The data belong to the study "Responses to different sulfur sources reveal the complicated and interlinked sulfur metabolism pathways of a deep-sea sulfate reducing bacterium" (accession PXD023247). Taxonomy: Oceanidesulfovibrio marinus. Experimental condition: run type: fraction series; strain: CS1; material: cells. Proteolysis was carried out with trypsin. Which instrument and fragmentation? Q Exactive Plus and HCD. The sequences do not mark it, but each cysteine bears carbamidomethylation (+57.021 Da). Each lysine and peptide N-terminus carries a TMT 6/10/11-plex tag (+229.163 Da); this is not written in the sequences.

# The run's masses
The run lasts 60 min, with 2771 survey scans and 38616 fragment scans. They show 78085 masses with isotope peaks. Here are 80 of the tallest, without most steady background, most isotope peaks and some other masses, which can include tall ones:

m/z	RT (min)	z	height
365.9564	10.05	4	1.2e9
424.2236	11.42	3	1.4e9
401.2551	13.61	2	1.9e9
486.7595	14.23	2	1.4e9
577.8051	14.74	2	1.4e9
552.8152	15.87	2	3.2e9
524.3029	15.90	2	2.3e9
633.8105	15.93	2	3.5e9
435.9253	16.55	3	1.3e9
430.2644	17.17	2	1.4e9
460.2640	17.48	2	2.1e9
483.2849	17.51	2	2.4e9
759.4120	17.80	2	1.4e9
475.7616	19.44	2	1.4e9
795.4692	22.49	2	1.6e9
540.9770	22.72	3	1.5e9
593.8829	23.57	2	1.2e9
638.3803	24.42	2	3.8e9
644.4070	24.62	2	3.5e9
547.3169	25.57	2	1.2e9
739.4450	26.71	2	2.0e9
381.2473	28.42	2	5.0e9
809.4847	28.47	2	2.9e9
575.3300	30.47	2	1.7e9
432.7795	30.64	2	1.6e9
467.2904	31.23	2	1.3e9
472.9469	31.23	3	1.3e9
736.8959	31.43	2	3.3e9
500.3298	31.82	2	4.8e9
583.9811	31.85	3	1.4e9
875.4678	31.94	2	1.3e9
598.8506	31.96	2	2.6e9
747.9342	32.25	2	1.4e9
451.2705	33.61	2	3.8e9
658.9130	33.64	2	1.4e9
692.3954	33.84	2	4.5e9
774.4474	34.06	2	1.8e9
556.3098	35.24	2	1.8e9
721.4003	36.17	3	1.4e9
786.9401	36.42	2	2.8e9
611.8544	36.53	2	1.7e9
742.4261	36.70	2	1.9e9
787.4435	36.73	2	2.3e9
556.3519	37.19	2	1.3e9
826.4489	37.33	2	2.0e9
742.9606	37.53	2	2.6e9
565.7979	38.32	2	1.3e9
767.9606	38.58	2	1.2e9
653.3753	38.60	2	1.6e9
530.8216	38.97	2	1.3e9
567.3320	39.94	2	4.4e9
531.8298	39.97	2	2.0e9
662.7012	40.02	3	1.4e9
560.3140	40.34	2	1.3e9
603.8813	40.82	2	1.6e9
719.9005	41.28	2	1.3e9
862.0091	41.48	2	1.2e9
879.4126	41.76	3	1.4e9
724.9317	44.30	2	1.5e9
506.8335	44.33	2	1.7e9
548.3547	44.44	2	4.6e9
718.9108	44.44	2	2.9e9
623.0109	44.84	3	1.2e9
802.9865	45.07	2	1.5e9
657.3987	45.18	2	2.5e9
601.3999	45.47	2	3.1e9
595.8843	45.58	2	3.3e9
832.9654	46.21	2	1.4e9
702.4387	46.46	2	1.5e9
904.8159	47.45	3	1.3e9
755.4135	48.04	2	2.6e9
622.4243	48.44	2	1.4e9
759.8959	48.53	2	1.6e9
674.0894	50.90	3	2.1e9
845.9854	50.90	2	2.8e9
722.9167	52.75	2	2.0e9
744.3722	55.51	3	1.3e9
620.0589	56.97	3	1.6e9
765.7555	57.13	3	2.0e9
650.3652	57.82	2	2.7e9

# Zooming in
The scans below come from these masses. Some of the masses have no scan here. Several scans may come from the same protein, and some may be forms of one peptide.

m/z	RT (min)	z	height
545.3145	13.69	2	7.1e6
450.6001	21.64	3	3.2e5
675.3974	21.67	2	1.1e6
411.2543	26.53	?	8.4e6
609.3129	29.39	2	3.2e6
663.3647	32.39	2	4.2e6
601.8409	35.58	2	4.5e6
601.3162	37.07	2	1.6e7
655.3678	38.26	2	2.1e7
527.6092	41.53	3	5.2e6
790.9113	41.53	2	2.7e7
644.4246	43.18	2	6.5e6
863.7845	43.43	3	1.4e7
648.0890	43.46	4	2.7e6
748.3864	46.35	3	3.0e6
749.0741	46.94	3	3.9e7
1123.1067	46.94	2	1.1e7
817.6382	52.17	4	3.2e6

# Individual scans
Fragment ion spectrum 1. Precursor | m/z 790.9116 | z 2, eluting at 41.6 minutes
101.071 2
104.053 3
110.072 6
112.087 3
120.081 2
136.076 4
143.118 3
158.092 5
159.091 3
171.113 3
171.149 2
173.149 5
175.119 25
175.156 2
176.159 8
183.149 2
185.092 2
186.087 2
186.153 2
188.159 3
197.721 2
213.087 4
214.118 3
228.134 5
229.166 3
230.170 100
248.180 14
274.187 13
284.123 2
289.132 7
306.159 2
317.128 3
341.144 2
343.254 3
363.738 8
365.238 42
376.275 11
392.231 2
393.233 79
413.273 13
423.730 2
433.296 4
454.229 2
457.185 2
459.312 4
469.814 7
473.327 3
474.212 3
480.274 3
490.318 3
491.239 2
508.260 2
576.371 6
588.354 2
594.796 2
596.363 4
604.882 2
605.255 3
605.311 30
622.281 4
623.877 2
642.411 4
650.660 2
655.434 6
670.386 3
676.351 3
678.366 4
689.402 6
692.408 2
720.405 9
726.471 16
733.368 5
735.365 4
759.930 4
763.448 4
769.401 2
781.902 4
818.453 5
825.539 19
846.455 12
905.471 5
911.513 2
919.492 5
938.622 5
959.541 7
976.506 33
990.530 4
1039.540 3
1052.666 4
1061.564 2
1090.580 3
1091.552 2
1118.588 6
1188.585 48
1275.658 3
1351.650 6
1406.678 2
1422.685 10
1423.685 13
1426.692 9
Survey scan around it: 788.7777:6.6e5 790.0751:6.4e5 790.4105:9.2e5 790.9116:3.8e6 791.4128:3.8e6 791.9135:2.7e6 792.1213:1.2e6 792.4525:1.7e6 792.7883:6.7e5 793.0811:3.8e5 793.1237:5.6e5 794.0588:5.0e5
Peak annotations: y1 (175.119), y2 (306.159), y4 (491.239), y5 (622.281), y6 (735.365), y8 (905.471), y9 (976.506), y11 (1188.585), y11^2+ (594.796), b1 (393.233), b3 (605.311), b4 (676.351), b5 (733.368), b6 (846.455), b7 (959.541), b8 (1090.580), b10 (1275.658), y1-17 (158.092), y2-17 (289.132), y4-17 (474.212), y5-17 (605.255), a1 (365.238), parent-18^2+ (781.902), internal GI-28 (143.118), internal GI (171.113), internal PD-28 (185.092), internal GQ (186.087), internal PD (213.087), internal PDA (284.123), internal MGQ (317.128), internal PDAG (341.144), internal PDAGI (454.229), imm(Q) (101.071), imm(M) (104.053), imm(R-17) (112.087), imm(Y) (136.076), intact tag (230.170)
Peptide: YPDAGIIMGQMR (prob. 99%)

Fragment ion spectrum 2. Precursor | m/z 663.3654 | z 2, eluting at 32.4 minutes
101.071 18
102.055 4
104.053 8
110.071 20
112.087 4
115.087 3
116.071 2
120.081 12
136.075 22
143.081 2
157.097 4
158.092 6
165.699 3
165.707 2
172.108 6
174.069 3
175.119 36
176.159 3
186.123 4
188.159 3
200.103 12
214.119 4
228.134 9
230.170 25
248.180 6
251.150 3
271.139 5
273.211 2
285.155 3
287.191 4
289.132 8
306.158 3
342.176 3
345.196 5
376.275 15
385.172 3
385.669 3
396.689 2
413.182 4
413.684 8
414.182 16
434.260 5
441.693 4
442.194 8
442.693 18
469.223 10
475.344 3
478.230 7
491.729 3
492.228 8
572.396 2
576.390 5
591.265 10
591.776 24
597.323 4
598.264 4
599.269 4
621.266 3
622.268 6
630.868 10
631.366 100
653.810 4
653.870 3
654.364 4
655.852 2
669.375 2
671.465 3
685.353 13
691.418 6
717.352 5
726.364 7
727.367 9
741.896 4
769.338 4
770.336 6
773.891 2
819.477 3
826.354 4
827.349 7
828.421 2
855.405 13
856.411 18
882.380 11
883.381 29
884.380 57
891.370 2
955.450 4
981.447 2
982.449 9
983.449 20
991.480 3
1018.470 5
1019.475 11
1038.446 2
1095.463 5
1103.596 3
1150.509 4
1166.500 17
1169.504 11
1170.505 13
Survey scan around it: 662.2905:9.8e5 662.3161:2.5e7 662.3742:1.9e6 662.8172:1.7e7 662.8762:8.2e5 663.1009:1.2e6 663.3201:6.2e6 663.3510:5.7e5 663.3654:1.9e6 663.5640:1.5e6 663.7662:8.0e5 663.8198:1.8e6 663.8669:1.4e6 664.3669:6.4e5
Peak annotations: y1 (376.275), b1 (345.196), b3 (591.265), y3-64 (572.396), y4-64 (671.465), parent-64^2+ (631.366), parent-18^2+ (654.364), imm(M) (104.053), intact tag (230.170)
Peptide: DMDVM[Oxidation]LK (prob. 75%); DM[Oxidation]DVMLK (prob. 5%)
Same sequence; the site is what is uncertain.
Apparently also in the isolation window: GFYEEYMR, charge 2, m/z 662.32; its peaks: y1 (175.119), y2 (306.158), b2 (434.260), y3 (469.223), b3 (597.323), y4 (598.264), b4 (726.364), b5 (855.405), b6 (1018.470)

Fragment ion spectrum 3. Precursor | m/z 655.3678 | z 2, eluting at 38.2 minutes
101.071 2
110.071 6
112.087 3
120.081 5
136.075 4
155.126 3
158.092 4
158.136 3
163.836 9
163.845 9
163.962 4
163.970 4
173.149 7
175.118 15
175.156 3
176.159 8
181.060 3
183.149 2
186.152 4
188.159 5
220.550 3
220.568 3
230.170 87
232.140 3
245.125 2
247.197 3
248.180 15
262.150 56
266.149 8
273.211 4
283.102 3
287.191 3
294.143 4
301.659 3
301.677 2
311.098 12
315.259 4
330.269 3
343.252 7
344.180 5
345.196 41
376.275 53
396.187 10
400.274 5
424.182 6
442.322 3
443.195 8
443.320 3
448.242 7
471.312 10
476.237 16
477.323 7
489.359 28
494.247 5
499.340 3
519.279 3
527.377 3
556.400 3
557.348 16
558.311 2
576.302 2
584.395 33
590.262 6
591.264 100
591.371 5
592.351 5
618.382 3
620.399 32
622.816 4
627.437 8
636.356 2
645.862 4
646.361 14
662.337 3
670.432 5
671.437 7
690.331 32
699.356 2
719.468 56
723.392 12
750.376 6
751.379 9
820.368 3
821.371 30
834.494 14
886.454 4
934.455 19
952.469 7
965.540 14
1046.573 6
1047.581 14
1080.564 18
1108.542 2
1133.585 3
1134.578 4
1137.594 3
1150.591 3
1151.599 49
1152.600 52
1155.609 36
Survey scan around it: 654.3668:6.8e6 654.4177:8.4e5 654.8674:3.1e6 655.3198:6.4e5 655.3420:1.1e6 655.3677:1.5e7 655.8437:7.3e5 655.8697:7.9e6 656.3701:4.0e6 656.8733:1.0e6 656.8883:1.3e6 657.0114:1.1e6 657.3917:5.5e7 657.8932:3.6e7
Peak annotations: y1 (376.275), y2 (489.359), y3 (620.399), y4 (719.468), y5 (834.494), y6 (965.540), b1 (345.196), b2 (476.237), b3 (591.264), b4 (690.331), b5 (821.371), b6 (934.455), a2 (448.242), a4 (662.337), parent-18^2+ (646.361), intact tag (230.170)
Peptide: DMDVMLK (prob. 99%)

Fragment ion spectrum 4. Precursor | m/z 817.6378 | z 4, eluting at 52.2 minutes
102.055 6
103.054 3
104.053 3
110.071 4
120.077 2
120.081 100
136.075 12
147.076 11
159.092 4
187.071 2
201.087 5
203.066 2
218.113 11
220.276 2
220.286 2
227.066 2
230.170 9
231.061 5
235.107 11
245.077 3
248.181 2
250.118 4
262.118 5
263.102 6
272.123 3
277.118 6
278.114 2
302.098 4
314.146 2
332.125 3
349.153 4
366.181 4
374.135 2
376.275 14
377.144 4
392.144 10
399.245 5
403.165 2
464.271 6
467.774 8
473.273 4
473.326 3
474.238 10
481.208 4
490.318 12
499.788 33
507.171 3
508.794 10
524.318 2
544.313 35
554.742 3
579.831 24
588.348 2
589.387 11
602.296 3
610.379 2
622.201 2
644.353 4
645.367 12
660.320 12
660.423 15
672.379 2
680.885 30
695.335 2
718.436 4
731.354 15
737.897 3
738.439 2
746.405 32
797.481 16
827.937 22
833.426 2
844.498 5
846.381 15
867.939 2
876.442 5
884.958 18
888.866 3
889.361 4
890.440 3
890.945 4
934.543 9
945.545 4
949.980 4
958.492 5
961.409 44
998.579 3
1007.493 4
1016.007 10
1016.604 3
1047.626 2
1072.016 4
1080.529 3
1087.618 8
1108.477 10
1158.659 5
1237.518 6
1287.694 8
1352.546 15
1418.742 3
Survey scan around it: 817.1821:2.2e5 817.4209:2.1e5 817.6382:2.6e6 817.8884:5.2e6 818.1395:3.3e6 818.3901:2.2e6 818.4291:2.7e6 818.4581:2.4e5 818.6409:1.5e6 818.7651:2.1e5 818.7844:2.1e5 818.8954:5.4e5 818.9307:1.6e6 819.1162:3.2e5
Peak annotations: y1 (376.275), y2 (490.318), y3 (589.387), y4 (660.423), y5 (797.481), y5^2+ (399.245), y6 (934.543), y6^2+ (467.774), y7 (1047.626), y7^2+ (524.318), y8^2+ (588.348), y9^2+ (645.367), y10^2+ (680.885), y11^2+ (746.405), y12^2+ (827.937), y13^2+ (884.958), y14^2+ (958.492), y15^2+ (1016.007), y16^2+ (1080.529), b2 (474.238), b3 (660.320), b4 (731.354), b5 (846.381), b6 (961.409), b7 (1108.477), b8 (1237.518), b9 (1352.546), y8-17 (1158.659), y8-17^2+ (579.831), y10-17^2+ (672.379), y11-17^2+ (737.897), y13-17^2+ (876.442), y14-17^2+ (949.980), y15-17^2+ (1007.493), y16-17^2+ (1072.016), internal AD (187.071), internal DD-28 (203.066), internal ED-18 (227.066), internal DD (231.061), internal DF-28 (235.107), internal ED (245.077), internal NY-28 (250.118), internal FN (262.118), internal DF (263.102), internal FE (277.118), internal NY (278.114), internal ADD (302.098), internal ANQ (314.146), internal DFE-18 (374.135), internal DFN (377.144), internal DFE (392.144), internal DDFE (507.171), imm(E) (102.055), imm(M) (104.053), imm(H) (110.071), imm(F) (120.081), imm(Y) (136.075), imm(W) (159.092), intact tag (230.170)
Peptide: EDWADDFEDFNYMANQLHHAVNK (prob. 99%)

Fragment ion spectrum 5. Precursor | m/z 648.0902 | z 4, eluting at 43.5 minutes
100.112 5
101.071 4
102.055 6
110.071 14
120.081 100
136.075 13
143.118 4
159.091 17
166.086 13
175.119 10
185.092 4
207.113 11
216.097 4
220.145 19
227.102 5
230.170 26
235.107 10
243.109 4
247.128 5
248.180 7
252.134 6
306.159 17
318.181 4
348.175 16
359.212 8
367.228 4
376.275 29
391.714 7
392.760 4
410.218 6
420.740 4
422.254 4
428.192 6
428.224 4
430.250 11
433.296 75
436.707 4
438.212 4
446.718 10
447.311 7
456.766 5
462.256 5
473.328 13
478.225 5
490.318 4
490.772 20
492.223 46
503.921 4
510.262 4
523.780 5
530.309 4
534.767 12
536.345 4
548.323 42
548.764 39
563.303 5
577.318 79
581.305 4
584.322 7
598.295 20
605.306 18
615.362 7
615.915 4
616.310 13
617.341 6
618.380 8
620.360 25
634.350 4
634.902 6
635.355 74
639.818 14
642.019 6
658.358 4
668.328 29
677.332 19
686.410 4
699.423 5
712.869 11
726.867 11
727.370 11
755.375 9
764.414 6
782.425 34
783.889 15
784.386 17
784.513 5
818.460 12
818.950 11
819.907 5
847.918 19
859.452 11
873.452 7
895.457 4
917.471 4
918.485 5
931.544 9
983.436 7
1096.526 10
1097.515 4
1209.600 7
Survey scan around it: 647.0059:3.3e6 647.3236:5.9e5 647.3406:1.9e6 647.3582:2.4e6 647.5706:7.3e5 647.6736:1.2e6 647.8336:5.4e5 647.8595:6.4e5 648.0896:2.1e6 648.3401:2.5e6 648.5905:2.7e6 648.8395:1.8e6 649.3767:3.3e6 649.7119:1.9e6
Peak annotations: y1 (376.275), y2 (433.296), y3 (548.323), y4 (635.355), y4^2+ (318.181), y5 (782.425), y5^2+ (391.714), b1 (367.228), b3 (598.295), b4^2+ (348.175), b5^2+ (428.192), b6 (983.436), b6^2+ (492.223), b7 (1096.526), b7^2+ (548.764), b8 (1209.600), b8^2+ (605.306), b10^2+ (677.332), b11^2+ (726.867), b12^2+ (755.375), b13^2+ (783.889), b15^2+ (847.918), y3-18 (530.309), y4-18 (617.341), y5-18 (764.414), b9-18^2+ (639.818), b10-18^2+ (668.328), b16-18^2+ (895.457), internal FS-28 (207.113), internal FS (235.107), internal GGAG (243.109), imm(Q) (101.071), imm(H) (110.071), imm(F) (120.081), intact tag (230.170), b11^2+ isotope (727.370), b13^2+ isotope (784.386)
Peptide: HCAPCQILSGVGGAGLFSDGK (prob. 99%)

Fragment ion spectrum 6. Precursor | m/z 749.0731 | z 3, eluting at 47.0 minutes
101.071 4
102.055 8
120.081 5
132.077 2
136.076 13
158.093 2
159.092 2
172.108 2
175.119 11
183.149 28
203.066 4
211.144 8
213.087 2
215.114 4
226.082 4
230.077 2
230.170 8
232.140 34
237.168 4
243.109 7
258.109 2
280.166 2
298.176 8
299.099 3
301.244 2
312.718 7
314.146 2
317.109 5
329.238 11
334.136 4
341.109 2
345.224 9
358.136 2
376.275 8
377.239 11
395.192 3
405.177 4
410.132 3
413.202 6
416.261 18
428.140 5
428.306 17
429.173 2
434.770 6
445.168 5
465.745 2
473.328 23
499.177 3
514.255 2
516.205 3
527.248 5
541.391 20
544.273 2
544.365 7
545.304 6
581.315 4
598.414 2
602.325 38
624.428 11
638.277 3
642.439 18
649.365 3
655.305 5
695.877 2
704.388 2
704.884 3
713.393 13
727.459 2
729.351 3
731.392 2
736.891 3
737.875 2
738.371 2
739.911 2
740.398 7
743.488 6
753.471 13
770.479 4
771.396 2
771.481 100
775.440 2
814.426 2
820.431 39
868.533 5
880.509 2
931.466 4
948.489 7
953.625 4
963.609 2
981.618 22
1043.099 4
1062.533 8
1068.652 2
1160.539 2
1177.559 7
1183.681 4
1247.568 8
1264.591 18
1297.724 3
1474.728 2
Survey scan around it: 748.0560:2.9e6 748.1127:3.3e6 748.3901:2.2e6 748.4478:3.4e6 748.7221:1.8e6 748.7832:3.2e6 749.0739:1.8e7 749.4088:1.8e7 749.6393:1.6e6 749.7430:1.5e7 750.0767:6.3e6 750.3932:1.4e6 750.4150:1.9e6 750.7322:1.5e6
Peak annotations: y1 (175.119), y2 (232.140), y3 (345.224), y4 (416.261), y5 (545.304), y6 (602.325), y8 (820.431), y9 (948.489), y10 (1062.533), y11 (1177.559), y12 (1264.591), y14 (1474.728), y14^2+ (737.875), b1 (329.238), b2 (428.306), b3 (541.391), b4 (642.439), b5 (771.481), b6 (868.533), b7 (981.618), b8 (1068.652), b9 (1183.681), b10 (1297.724), y1-17 (158.093), y2-17 (215.114), y9-17 (931.466), y9-18^2+ (465.745), y11-17 (1160.539), y12-17 (1247.568), y14-17^2+ (729.351), b4-18 (624.428), b5-18 (753.471), b7-18 (963.609), a1 (301.244), a5 (743.488), a7 (953.625), internal PI-28 (183.149), internal SD (203.066), internal PI (211.144), internal DN (230.077), internal NQ (243.109), internal GEA (258.109), internal PIS-18 (280.166), internal PIS (298.176), internal SDN-18 (299.099), internal NQA (314.146), internal SDN (317.109), internal DNQ (358.136), internal AFGE (405.177), internal PISD (413.202), internal DNQA (429.173), internal SDNQ (445.168), internal PISDN (527.248), internal PISDNQ (655.305), imm(Q) (101.071), imm(E) (102.055), imm(F) (120.081), intact tag (230.170), y14^2+ isotope (738.371)
Peptide: VVLTEPISDNQAFGEAIGR (prob. 99%)

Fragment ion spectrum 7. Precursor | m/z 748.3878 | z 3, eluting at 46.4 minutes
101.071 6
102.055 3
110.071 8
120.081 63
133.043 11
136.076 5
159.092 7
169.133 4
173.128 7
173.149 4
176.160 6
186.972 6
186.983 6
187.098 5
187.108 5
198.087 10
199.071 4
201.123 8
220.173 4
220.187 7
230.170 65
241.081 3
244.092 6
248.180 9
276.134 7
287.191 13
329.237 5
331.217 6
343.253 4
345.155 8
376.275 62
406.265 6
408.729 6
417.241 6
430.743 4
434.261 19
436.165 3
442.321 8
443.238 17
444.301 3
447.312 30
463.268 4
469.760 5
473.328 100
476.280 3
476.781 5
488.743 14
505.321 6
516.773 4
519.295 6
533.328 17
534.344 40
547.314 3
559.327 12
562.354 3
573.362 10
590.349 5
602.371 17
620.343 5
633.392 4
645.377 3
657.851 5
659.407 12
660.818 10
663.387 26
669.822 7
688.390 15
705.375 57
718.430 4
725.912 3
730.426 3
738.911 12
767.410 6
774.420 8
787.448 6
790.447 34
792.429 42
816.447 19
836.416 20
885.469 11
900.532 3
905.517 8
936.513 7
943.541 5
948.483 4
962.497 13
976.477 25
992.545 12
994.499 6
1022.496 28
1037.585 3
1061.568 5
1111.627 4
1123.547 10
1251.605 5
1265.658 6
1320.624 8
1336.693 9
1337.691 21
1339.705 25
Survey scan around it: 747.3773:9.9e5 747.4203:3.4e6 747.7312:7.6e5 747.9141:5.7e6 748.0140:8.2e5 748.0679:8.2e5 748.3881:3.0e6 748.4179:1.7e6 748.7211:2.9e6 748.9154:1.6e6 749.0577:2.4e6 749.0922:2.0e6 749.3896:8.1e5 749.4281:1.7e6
Peak annotations: y1 (376.275), y2 (447.312), y3 (534.344), y4 (663.387), y5 (792.429), y6 (905.517), y7 (992.545), b1 (329.237), b2 (442.321), b3 (573.362), b4 (688.390), b5 (816.447), b6 (976.477), b7 (1123.547), b8 (1251.605), y4-18 (645.377), y5-18 (774.420), b9-18 (1320.624), a6 (948.483), internal QCF (436.165), imm(Q) (101.071), imm(E) (102.055), imm(F) (120.081), imm(C(cam)) (133.043), intact tag (230.170)
Peptide: VLMDQCFQSIEESAK (prob. 99%)
Apparently also in the isolation window: GFVGDMWPK, charge 2, m/z 747.91; its peaks: b2 (434.261), y2 (473.328), b3 (533.328), b4 (590.349), y3 (659.407), b5 (705.375), y4 (790.447), b6 (836.416), y6 (962.497), b7 (1022.496), y7 (1061.568)

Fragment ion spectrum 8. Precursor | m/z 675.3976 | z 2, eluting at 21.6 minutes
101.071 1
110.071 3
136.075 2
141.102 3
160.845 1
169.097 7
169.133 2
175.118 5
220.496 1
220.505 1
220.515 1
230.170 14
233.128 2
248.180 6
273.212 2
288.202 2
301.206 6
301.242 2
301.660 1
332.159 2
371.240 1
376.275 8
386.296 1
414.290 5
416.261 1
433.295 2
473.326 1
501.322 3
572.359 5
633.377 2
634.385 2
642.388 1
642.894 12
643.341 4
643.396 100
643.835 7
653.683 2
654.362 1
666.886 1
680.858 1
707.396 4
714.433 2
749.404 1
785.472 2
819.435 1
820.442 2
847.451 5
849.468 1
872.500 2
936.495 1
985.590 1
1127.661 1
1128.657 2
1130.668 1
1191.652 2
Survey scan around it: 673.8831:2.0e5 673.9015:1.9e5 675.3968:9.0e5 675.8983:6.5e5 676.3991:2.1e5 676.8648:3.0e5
Peak annotations: y1 (376.275), y4 (707.396), y6 (849.468), y7 (936.495), b1 (301.206), b2 (414.290), b3 (501.322), b4 (572.359), b5 (643.396), y5-64 (714.433), y6-64 (785.472), y7-64 (872.500), y8-64 (985.590), a1 (273.212), a2 (386.296), a3 (473.326), parent-17^2+ (666.886), internal AP-28 (141.102), internal AP (169.097), intact tag (230.170)
Peptide: ALSAAPSM[Oxidation]K (prob. 99%)

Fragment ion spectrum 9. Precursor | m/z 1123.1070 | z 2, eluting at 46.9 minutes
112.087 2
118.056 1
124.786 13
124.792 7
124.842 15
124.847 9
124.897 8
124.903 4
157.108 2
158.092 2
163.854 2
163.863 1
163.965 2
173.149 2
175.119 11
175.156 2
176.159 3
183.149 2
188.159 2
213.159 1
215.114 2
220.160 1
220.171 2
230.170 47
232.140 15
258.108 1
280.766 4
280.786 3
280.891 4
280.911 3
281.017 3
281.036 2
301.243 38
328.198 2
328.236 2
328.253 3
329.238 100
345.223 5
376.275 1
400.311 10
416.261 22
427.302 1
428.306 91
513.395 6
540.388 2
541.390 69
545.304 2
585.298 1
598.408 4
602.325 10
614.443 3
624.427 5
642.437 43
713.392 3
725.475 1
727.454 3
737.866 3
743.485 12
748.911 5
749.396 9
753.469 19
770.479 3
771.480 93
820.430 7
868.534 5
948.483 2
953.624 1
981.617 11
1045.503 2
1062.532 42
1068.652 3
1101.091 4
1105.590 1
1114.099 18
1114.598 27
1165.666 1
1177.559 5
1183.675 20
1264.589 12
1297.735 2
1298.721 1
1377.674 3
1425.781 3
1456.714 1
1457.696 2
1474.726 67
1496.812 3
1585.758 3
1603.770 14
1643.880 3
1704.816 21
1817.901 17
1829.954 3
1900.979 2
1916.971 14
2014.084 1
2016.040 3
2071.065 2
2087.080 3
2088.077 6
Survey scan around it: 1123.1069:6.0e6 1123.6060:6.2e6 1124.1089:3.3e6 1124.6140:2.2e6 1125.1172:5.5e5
The same neutral mass as scan 6, in a different charge state and at about the same time. The peaks in common include scan 6's y6, y8, y9, y10, y11, y12, y14 and y14^2+.
Peak annotations: y1 (175.119), y2 (232.140), y3 (345.223), y4 (416.261), y5 (545.304), y6 (602.325), y7 (749.396), y8 (820.430), y9 (948.483), y10 (1062.532), y11 (1177.559), y12 (1264.589), y13 (1377.674), y14 (1474.726), y14^2+ (737.866), y15 (1603.770), y16 (1704.816), y17 (1817.901), y18 (1916.971), b1 (329.238), b2 (428.306), b3 (541.390), b4 (642.437), b5 (771.480), b6 (868.534), b7 (981.617), b8 (1068.652), b9 (1183.675), b11 (1425.781), b12 (1496.812), b13 (1643.880), b15 (1829.954), b16 (1900.979), y1-18 (157.108), y1-17 (158.092), y2-17 (215.114), y3-17 (328.198), y6-17 (585.298), y10-17 (1045.503), y14-18 (1456.714), y14-17 (1457.696), y15-18 (1585.758), b4-18 (624.427), b5-18 (753.469), b9-18 (1165.666), a1 (301.243), a2 (400.311), a3 (513.395), a4 (614.443), a5 (743.485), a7 (953.624), parent-18^2+ (1114.099), parent-17^2+ (1114.598), internal VL (213.159), internal GEA (258.108), imm(R-17) (112.087), intact tag (230.170)
Peptide: VVLTEPISDNQAFGEAIGR (prob. 99%)

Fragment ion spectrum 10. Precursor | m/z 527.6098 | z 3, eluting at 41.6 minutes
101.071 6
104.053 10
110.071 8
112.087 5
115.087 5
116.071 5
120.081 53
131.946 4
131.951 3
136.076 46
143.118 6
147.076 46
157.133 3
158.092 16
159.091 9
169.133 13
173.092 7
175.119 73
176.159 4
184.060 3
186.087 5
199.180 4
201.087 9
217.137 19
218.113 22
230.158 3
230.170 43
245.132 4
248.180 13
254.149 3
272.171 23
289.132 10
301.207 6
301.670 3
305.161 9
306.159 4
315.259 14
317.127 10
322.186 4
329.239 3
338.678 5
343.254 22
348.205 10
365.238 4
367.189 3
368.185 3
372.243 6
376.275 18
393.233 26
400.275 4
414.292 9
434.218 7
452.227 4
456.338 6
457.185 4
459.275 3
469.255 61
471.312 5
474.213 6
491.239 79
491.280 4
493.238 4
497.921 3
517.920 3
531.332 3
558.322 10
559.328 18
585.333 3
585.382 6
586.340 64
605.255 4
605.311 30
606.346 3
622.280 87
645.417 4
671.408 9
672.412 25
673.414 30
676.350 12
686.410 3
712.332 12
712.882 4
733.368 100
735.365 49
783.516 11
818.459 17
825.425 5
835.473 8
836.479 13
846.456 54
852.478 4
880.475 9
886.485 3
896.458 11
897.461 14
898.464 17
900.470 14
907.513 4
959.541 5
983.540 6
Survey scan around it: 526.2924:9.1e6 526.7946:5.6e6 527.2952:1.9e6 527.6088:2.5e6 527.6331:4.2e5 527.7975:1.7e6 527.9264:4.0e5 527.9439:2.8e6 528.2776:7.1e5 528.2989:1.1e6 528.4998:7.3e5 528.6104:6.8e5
The same neutral mass as scan 1, at another charge and at about the same time. Shared peaks include scan 1's b5, b6, b7, y1, y2, y4, y5 and y6.
Peak annotations: y1 (175.119), y2 (306.159), y3 (434.218), y4 (491.239), y5 (622.280), y6 (735.365), y6^2+ (368.185), b1 (393.233), b3 (605.311), b4 (676.350), b5 (733.368), b6 (846.456), b7 (959.541), y1-17 (158.092), y2-17 (289.132), y4-17 (474.213), y5-17 (605.255), a1 (365.238), a6 (818.459), internal GQ (186.087), internal IM-28 (217.137), internal IM (245.132), internal MGQ (317.127), imm(Q) (101.071), imm(M) (104.053), imm(R-17) (112.087), imm(Y) (136.076), intact tag (230.170)
Peptide: YPDAGIIMGQMR (prob. 99%)
Apparently also in the isolation window: IGADFFR, charge 2, m/z 527.80; its peaks: y2 (322.186), b2 (400.275), y3 (469.255), b3 (471.312), b4 (586.340), b6 (880.475)

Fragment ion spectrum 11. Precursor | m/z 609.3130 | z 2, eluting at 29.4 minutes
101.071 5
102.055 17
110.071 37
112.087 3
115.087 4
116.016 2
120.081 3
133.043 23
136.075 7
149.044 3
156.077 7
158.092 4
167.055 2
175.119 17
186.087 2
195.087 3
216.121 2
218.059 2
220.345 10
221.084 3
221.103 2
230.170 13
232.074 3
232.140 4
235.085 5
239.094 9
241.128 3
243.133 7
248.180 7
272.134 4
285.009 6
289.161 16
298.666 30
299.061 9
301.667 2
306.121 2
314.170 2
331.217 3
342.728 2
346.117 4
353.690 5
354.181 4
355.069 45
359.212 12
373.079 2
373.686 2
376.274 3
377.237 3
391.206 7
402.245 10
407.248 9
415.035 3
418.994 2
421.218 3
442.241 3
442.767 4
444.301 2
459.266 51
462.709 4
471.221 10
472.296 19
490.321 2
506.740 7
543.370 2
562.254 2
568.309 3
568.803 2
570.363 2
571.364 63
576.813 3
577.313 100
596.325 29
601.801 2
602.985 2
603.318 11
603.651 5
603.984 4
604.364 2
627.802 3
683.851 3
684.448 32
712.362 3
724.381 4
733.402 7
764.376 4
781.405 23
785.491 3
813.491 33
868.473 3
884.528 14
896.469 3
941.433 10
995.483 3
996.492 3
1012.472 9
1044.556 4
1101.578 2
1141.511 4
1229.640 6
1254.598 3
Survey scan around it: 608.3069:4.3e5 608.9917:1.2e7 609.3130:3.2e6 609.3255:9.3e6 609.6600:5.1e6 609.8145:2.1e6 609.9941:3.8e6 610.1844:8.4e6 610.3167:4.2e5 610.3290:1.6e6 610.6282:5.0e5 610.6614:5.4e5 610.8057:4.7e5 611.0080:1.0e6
Peak annotations: y1 (175.119), b1 (377.237), b2 (490.321), b3 (604.364), b4 (733.402), b5 (896.469), y1-17 (158.092), y3-64 (421.218), a5 (868.473), parent-64^2+ (577.313), imm(E) (102.055), imm(R-17) (112.087), imm(F) (120.081), imm(Y) (136.075), intact tag (230.170)
Peptide: FLNEYM[Oxidation]R (prob. 90%)

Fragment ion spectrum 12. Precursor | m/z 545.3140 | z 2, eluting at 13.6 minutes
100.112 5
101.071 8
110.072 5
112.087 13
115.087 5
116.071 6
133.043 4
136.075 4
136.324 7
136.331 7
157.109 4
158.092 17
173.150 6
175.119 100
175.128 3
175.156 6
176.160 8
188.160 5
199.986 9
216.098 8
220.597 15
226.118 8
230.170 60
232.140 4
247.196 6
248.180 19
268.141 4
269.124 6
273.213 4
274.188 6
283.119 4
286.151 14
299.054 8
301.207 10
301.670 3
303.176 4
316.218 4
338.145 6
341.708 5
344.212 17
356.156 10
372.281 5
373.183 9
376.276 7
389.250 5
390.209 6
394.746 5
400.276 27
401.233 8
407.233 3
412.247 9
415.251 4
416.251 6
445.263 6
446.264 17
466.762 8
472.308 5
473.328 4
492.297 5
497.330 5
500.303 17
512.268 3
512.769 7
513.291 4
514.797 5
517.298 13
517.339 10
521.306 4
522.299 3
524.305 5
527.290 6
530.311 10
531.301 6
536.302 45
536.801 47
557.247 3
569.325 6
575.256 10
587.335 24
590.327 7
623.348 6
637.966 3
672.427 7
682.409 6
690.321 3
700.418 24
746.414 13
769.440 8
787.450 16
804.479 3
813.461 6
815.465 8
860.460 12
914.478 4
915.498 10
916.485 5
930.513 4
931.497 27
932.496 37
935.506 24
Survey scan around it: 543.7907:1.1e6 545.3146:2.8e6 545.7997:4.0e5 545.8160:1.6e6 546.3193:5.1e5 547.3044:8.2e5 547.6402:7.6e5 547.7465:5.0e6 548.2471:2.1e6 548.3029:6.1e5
Peak annotations: y1 (175.119), y2 (303.176), y3 (390.209), y5 (590.327), y7 (746.414), b1 (344.212), b2 (401.233), b3 (500.303), b4 (587.335), b5 (700.418), b6 (787.450), y1-18 (157.109), y1-17 (158.092), y2-17 (286.151), y3-17 (373.183), b4-18 (569.325), b5-18 (682.409), b6-18 (769.440), a1 (316.218), a3 (472.308), a5 (672.427), parent-17^2+ (536.801), imm(Q) (101.071), imm(R-17) (112.087), intact tag (230.170)
Peptide: NGVSLSQR (prob. 99%)

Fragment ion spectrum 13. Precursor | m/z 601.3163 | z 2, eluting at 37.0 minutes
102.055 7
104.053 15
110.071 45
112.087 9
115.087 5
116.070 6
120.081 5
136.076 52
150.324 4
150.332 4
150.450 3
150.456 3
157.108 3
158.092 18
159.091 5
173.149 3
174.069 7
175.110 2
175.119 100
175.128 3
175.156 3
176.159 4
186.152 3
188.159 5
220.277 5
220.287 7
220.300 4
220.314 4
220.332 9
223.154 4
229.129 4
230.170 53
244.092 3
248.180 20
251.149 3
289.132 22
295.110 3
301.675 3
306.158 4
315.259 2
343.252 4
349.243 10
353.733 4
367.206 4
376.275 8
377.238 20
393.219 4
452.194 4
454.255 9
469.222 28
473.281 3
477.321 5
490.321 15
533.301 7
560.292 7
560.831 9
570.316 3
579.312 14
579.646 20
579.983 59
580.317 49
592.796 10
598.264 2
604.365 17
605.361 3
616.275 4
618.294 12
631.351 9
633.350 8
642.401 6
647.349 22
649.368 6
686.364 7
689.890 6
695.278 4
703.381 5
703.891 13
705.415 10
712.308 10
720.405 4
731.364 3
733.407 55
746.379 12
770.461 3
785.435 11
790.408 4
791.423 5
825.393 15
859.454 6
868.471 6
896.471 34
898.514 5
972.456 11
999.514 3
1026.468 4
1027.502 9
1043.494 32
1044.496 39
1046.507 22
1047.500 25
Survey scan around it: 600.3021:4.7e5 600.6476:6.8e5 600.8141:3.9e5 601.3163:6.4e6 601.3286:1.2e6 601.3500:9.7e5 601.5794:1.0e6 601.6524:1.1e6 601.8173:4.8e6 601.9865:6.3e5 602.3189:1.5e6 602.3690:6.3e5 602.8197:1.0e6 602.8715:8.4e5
Relative to scan 11, the neutral mass is about 15.99 Da lighter. Recurring here: scan 11's b1, b2, b3, b4, b5 and y1.
Peak annotations: y1 (175.119), y2 (306.158), y3 (469.222), y4 (598.264), y5 (712.308), y6 (825.393), b1 (377.238), b2 (490.321), b3 (604.365), b4 (733.407), b5 (896.471), b6 (1027.502), y1-18 (157.108), y1-17 (158.092), y2-17 (289.132), y3-17 (452.194), y5-17 (695.278), a1 (349.243), a4 (705.415), a5 (868.471), a6 (999.514), parent-17^2+ (592.796), imm(E) (102.055), imm(M) (104.053), imm(R-17) (112.087), imm(F) (120.081), imm(Y) (136.076), intact tag (230.170)
Peptide: FLNEYMR (prob. 99%)
Apparently also in the isolation window: AAADAGVIIAAGDTK, charge 3, m/z 601.35; its peaks: y1 (376.275), y2 (477.321), y4 (649.368), b6 (686.364), y5 (720.405), b7 (785.435), b8 (898.514)

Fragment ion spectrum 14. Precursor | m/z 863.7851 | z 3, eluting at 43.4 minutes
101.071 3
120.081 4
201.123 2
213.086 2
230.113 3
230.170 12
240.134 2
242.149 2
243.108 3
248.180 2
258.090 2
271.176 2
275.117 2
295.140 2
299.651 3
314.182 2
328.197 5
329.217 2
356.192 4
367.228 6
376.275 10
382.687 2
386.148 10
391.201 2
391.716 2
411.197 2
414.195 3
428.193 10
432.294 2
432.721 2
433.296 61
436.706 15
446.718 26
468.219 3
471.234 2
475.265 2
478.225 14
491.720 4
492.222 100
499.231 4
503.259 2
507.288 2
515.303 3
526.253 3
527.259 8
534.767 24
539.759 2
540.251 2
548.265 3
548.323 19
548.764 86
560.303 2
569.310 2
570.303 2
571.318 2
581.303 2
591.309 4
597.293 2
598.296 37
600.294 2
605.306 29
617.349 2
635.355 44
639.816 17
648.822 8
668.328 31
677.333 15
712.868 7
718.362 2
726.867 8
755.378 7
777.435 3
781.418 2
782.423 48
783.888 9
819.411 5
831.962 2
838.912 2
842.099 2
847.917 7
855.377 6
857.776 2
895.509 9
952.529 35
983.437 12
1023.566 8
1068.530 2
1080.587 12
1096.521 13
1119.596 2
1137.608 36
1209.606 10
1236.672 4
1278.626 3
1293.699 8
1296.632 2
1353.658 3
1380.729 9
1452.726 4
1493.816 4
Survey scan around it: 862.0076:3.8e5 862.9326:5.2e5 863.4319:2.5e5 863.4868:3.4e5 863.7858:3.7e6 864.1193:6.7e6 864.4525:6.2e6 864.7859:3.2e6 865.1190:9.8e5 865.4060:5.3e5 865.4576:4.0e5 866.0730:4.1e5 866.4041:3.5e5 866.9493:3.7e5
Same neutral mass as scan 5, in a different charge state and at about the same time. The peaks in common include scan 5's b13^2+, b15^2+, y1, y2, y3, y4, y5 and y5^2+.
Peak annotations: y1 (376.275), y2 (433.296), y3 (548.323), y4 (635.355), y5 (782.423), y5^2+ (391.716), y6 (895.509), y7 (952.529), y8 (1023.566), y9 (1080.587), y10 (1137.608), y10^2+ (569.310), y11 (1236.672), y12 (1293.699), y13 (1380.729), y14 (1493.816), b1 (367.228), b2 (527.259), b3 (598.296), b3^2+ (299.651), b5 (855.377), b5^2+ (428.193), b6 (983.437), b6^2+ (492.222), b7 (1096.521), b7^2+ (548.764), b8 (1209.606), b8^2+ (605.306), b9 (1296.632), b9^2+ (648.822), b10 (1353.658), b10^2+ (677.333), b11 (1452.726), b11^2+ (726.867), b12^2+ (755.378), b13^2+ (783.888), b14^2+ (819.411), b15^2+ (847.917), y4-18 (617.349), y10-18 (1119.596), y10-18^2+ (560.303), b7-18^2+ (539.759), b7-17^2+ (540.251), b9-18 (1278.626), b9-18^2+ (639.816), b10-18^2+ (668.328), b15-18^2+ (838.912), a3 (570.303), a7 (1068.530), parent-18^3+ (857.776), internal LS (201.123), internal QI (242.149), internal GGAG (243.108), internal PC (258.090), internal PCQ (386.148), internal PCQI (499.231), imm(Q) (101.071), imm(F) (120.081), intact tag (230.170)
Peptide: HCAPCQILSGVGGAGLFSDGK (prob. 99%)

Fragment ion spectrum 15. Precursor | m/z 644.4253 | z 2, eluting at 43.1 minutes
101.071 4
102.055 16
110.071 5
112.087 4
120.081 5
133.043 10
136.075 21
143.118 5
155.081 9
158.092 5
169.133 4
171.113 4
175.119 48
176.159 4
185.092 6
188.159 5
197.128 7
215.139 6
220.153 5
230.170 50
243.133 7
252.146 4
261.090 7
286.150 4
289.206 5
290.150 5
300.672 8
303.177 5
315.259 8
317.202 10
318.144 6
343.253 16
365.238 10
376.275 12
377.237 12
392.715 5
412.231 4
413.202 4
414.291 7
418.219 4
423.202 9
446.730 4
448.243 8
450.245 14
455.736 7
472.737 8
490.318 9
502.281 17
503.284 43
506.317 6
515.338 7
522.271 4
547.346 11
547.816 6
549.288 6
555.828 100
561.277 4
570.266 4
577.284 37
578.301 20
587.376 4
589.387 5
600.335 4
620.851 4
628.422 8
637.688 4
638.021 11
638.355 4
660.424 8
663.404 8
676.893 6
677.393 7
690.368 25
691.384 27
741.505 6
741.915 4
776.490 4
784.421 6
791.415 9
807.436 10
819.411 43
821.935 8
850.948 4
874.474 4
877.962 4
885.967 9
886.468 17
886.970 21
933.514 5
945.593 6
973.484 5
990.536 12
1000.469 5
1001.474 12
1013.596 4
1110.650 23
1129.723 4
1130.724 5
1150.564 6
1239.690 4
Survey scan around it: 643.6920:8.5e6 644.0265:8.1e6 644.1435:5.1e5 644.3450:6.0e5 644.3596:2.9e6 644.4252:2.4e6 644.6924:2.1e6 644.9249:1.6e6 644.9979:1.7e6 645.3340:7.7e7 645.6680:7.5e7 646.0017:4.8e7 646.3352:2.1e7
Peak annotations: y1 (376.275), y3 (490.318), y5 (660.424), y8 (945.593), b1 (343.253), b2 (414.291), b3 (515.338), b4 (628.422), b5 (741.505), a1 (315.259), intact tag (230.170)
Peptide: LATLIGGGK (prob. 75%)

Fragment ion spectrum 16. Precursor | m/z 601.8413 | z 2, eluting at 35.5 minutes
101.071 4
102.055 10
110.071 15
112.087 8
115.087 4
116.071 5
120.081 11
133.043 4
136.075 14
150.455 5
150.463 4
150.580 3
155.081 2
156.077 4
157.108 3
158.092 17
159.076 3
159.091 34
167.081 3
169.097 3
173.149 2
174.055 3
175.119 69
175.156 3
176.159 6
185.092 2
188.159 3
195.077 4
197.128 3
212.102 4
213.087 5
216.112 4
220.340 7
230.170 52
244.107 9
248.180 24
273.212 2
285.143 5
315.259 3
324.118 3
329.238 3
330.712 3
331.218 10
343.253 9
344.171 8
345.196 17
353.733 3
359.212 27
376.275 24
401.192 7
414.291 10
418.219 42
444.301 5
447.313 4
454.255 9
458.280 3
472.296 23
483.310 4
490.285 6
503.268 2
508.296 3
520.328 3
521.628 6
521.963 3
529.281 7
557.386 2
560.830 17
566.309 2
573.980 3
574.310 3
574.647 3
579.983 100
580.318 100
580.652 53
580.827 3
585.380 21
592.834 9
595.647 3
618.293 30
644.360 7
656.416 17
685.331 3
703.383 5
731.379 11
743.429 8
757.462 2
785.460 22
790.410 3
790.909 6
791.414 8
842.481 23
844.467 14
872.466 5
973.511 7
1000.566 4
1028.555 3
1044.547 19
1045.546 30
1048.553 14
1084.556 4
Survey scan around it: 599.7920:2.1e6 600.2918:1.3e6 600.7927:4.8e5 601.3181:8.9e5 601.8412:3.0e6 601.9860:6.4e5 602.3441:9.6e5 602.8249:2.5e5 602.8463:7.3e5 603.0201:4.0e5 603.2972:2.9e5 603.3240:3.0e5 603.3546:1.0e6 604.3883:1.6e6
Peak annotations: y1 (175.119), y3 (418.219), y5 (618.293), y6 (731.379), y7 (844.467), b1 (359.212), b2 (472.296), b3 (585.380), b4 (656.416), b5 (785.460), b6 (842.481), b7 (1028.555), y1-18 (157.108), y1-17 (158.092), y2-17 (344.171), y3-17 (401.192), a1 (331.218), a2 (444.301), a3 (557.386), a5 (757.462), a7 (1000.566), parent-18^2+ (592.834), imm(E) (102.055), imm(R-17) (112.087), imm(W) (159.091), intact tag (230.170)
Peptide: ELIAEGWR (prob. 99%)

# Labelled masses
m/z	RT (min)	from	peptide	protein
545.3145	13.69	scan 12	NGVSLSQR	FAD-dependent oxidoreductase (A0ABX6NJ63)
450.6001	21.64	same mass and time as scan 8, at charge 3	ALSAAPSM[Oxidation]K	FAD-dependent oxidoreductase (A0ABX6NJ63)
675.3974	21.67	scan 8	ALSAAPSM[Oxidation]K	FAD-dependent oxidoreductase (A0ABX6NJ63)
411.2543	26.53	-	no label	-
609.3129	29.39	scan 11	FLNEYM[Oxidation]R	Glycosyltransferase family 2 protein (A0A6P1ZHG8)
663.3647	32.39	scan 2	DMDVM[Oxidation]LK (uncertain)	Glycosyltransferase family 2 protein (A0A6P1ZHG8), if the peptide is right
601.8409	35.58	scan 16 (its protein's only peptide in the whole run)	ELIAEGWR	DUF2062 domain-containing protein (A0A6P1ZM28) (rests on one peptide)
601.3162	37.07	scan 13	FLNEYMR	Glycosyltransferase family 2 protein (A0A6P1ZHG8)
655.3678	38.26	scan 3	DMDVMLK	Glycosyltransferase family 2 protein (A0A6P1ZHG8)
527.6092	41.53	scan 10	YPDAGIIMGQMR	Glycosyltransferase family 2 protein (A0A6P1ZHG8)
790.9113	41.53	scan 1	YPDAGIIMGQMR	Glycosyltransferase family 2 protein (A0A6P1ZHG8)
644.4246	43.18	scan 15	LATLIGGGK (uncertain)	FAD-dependent oxidoreductase (A0ABX6NJ63), if the peptide is right
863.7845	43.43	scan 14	HCAPCQILSGVGGAGLFSDGK	FAD-dependent oxidoreductase (A0ABX6NJ63)
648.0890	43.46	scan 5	HCAPCQILSGVGGAGLFSDGK	FAD-dependent oxidoreductase (A0ABX6NJ63)
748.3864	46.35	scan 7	VLMDQCFQSIEESAK	GAK system XXXCH domain-containing protein (A0A6P1ZJW0)
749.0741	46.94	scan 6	VVLTEPISDNQAFGEAIGR	FAD-dependent oxidoreductase (A0ABX6NJ63)
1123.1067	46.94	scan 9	VVLTEPISDNQAFGEAIGR	FAD-dependent oxidoreductase (A0ABX6NJ63)
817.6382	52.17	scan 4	EDWADDFEDFNYMANQLHHAVNK	GAK system XXXCH domain-containing protein (A0A6P1ZJW0)

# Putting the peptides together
- Scans 1, 3, 10, 11 and 13: 3 peptides of Glycosyltransferase family 2 protein (DQK91_07770, A0A6P1ZHG8). These scans cover residues 116-127, 155-161 and 232-238 of its 275 residues. Scan 2 may belong here too.
- Scans 4 and 7: 2 peptides of GAK system XXXCH domain-containing protein (DQK91_04140, A0A6P1ZJW0). These scans cover residues 8-22 and 48-70 of its 96 residues.
- Scans 5, 6, 8, 9, 12 and 14: 4 peptides of FAD-dependent oxidoreductase (E8L03_18010, A0ABX6NJ63). These scans cover residues 26-34, 59-79, 223-230 and 311-329 of its 468 residues. Scan 15 may belong here too.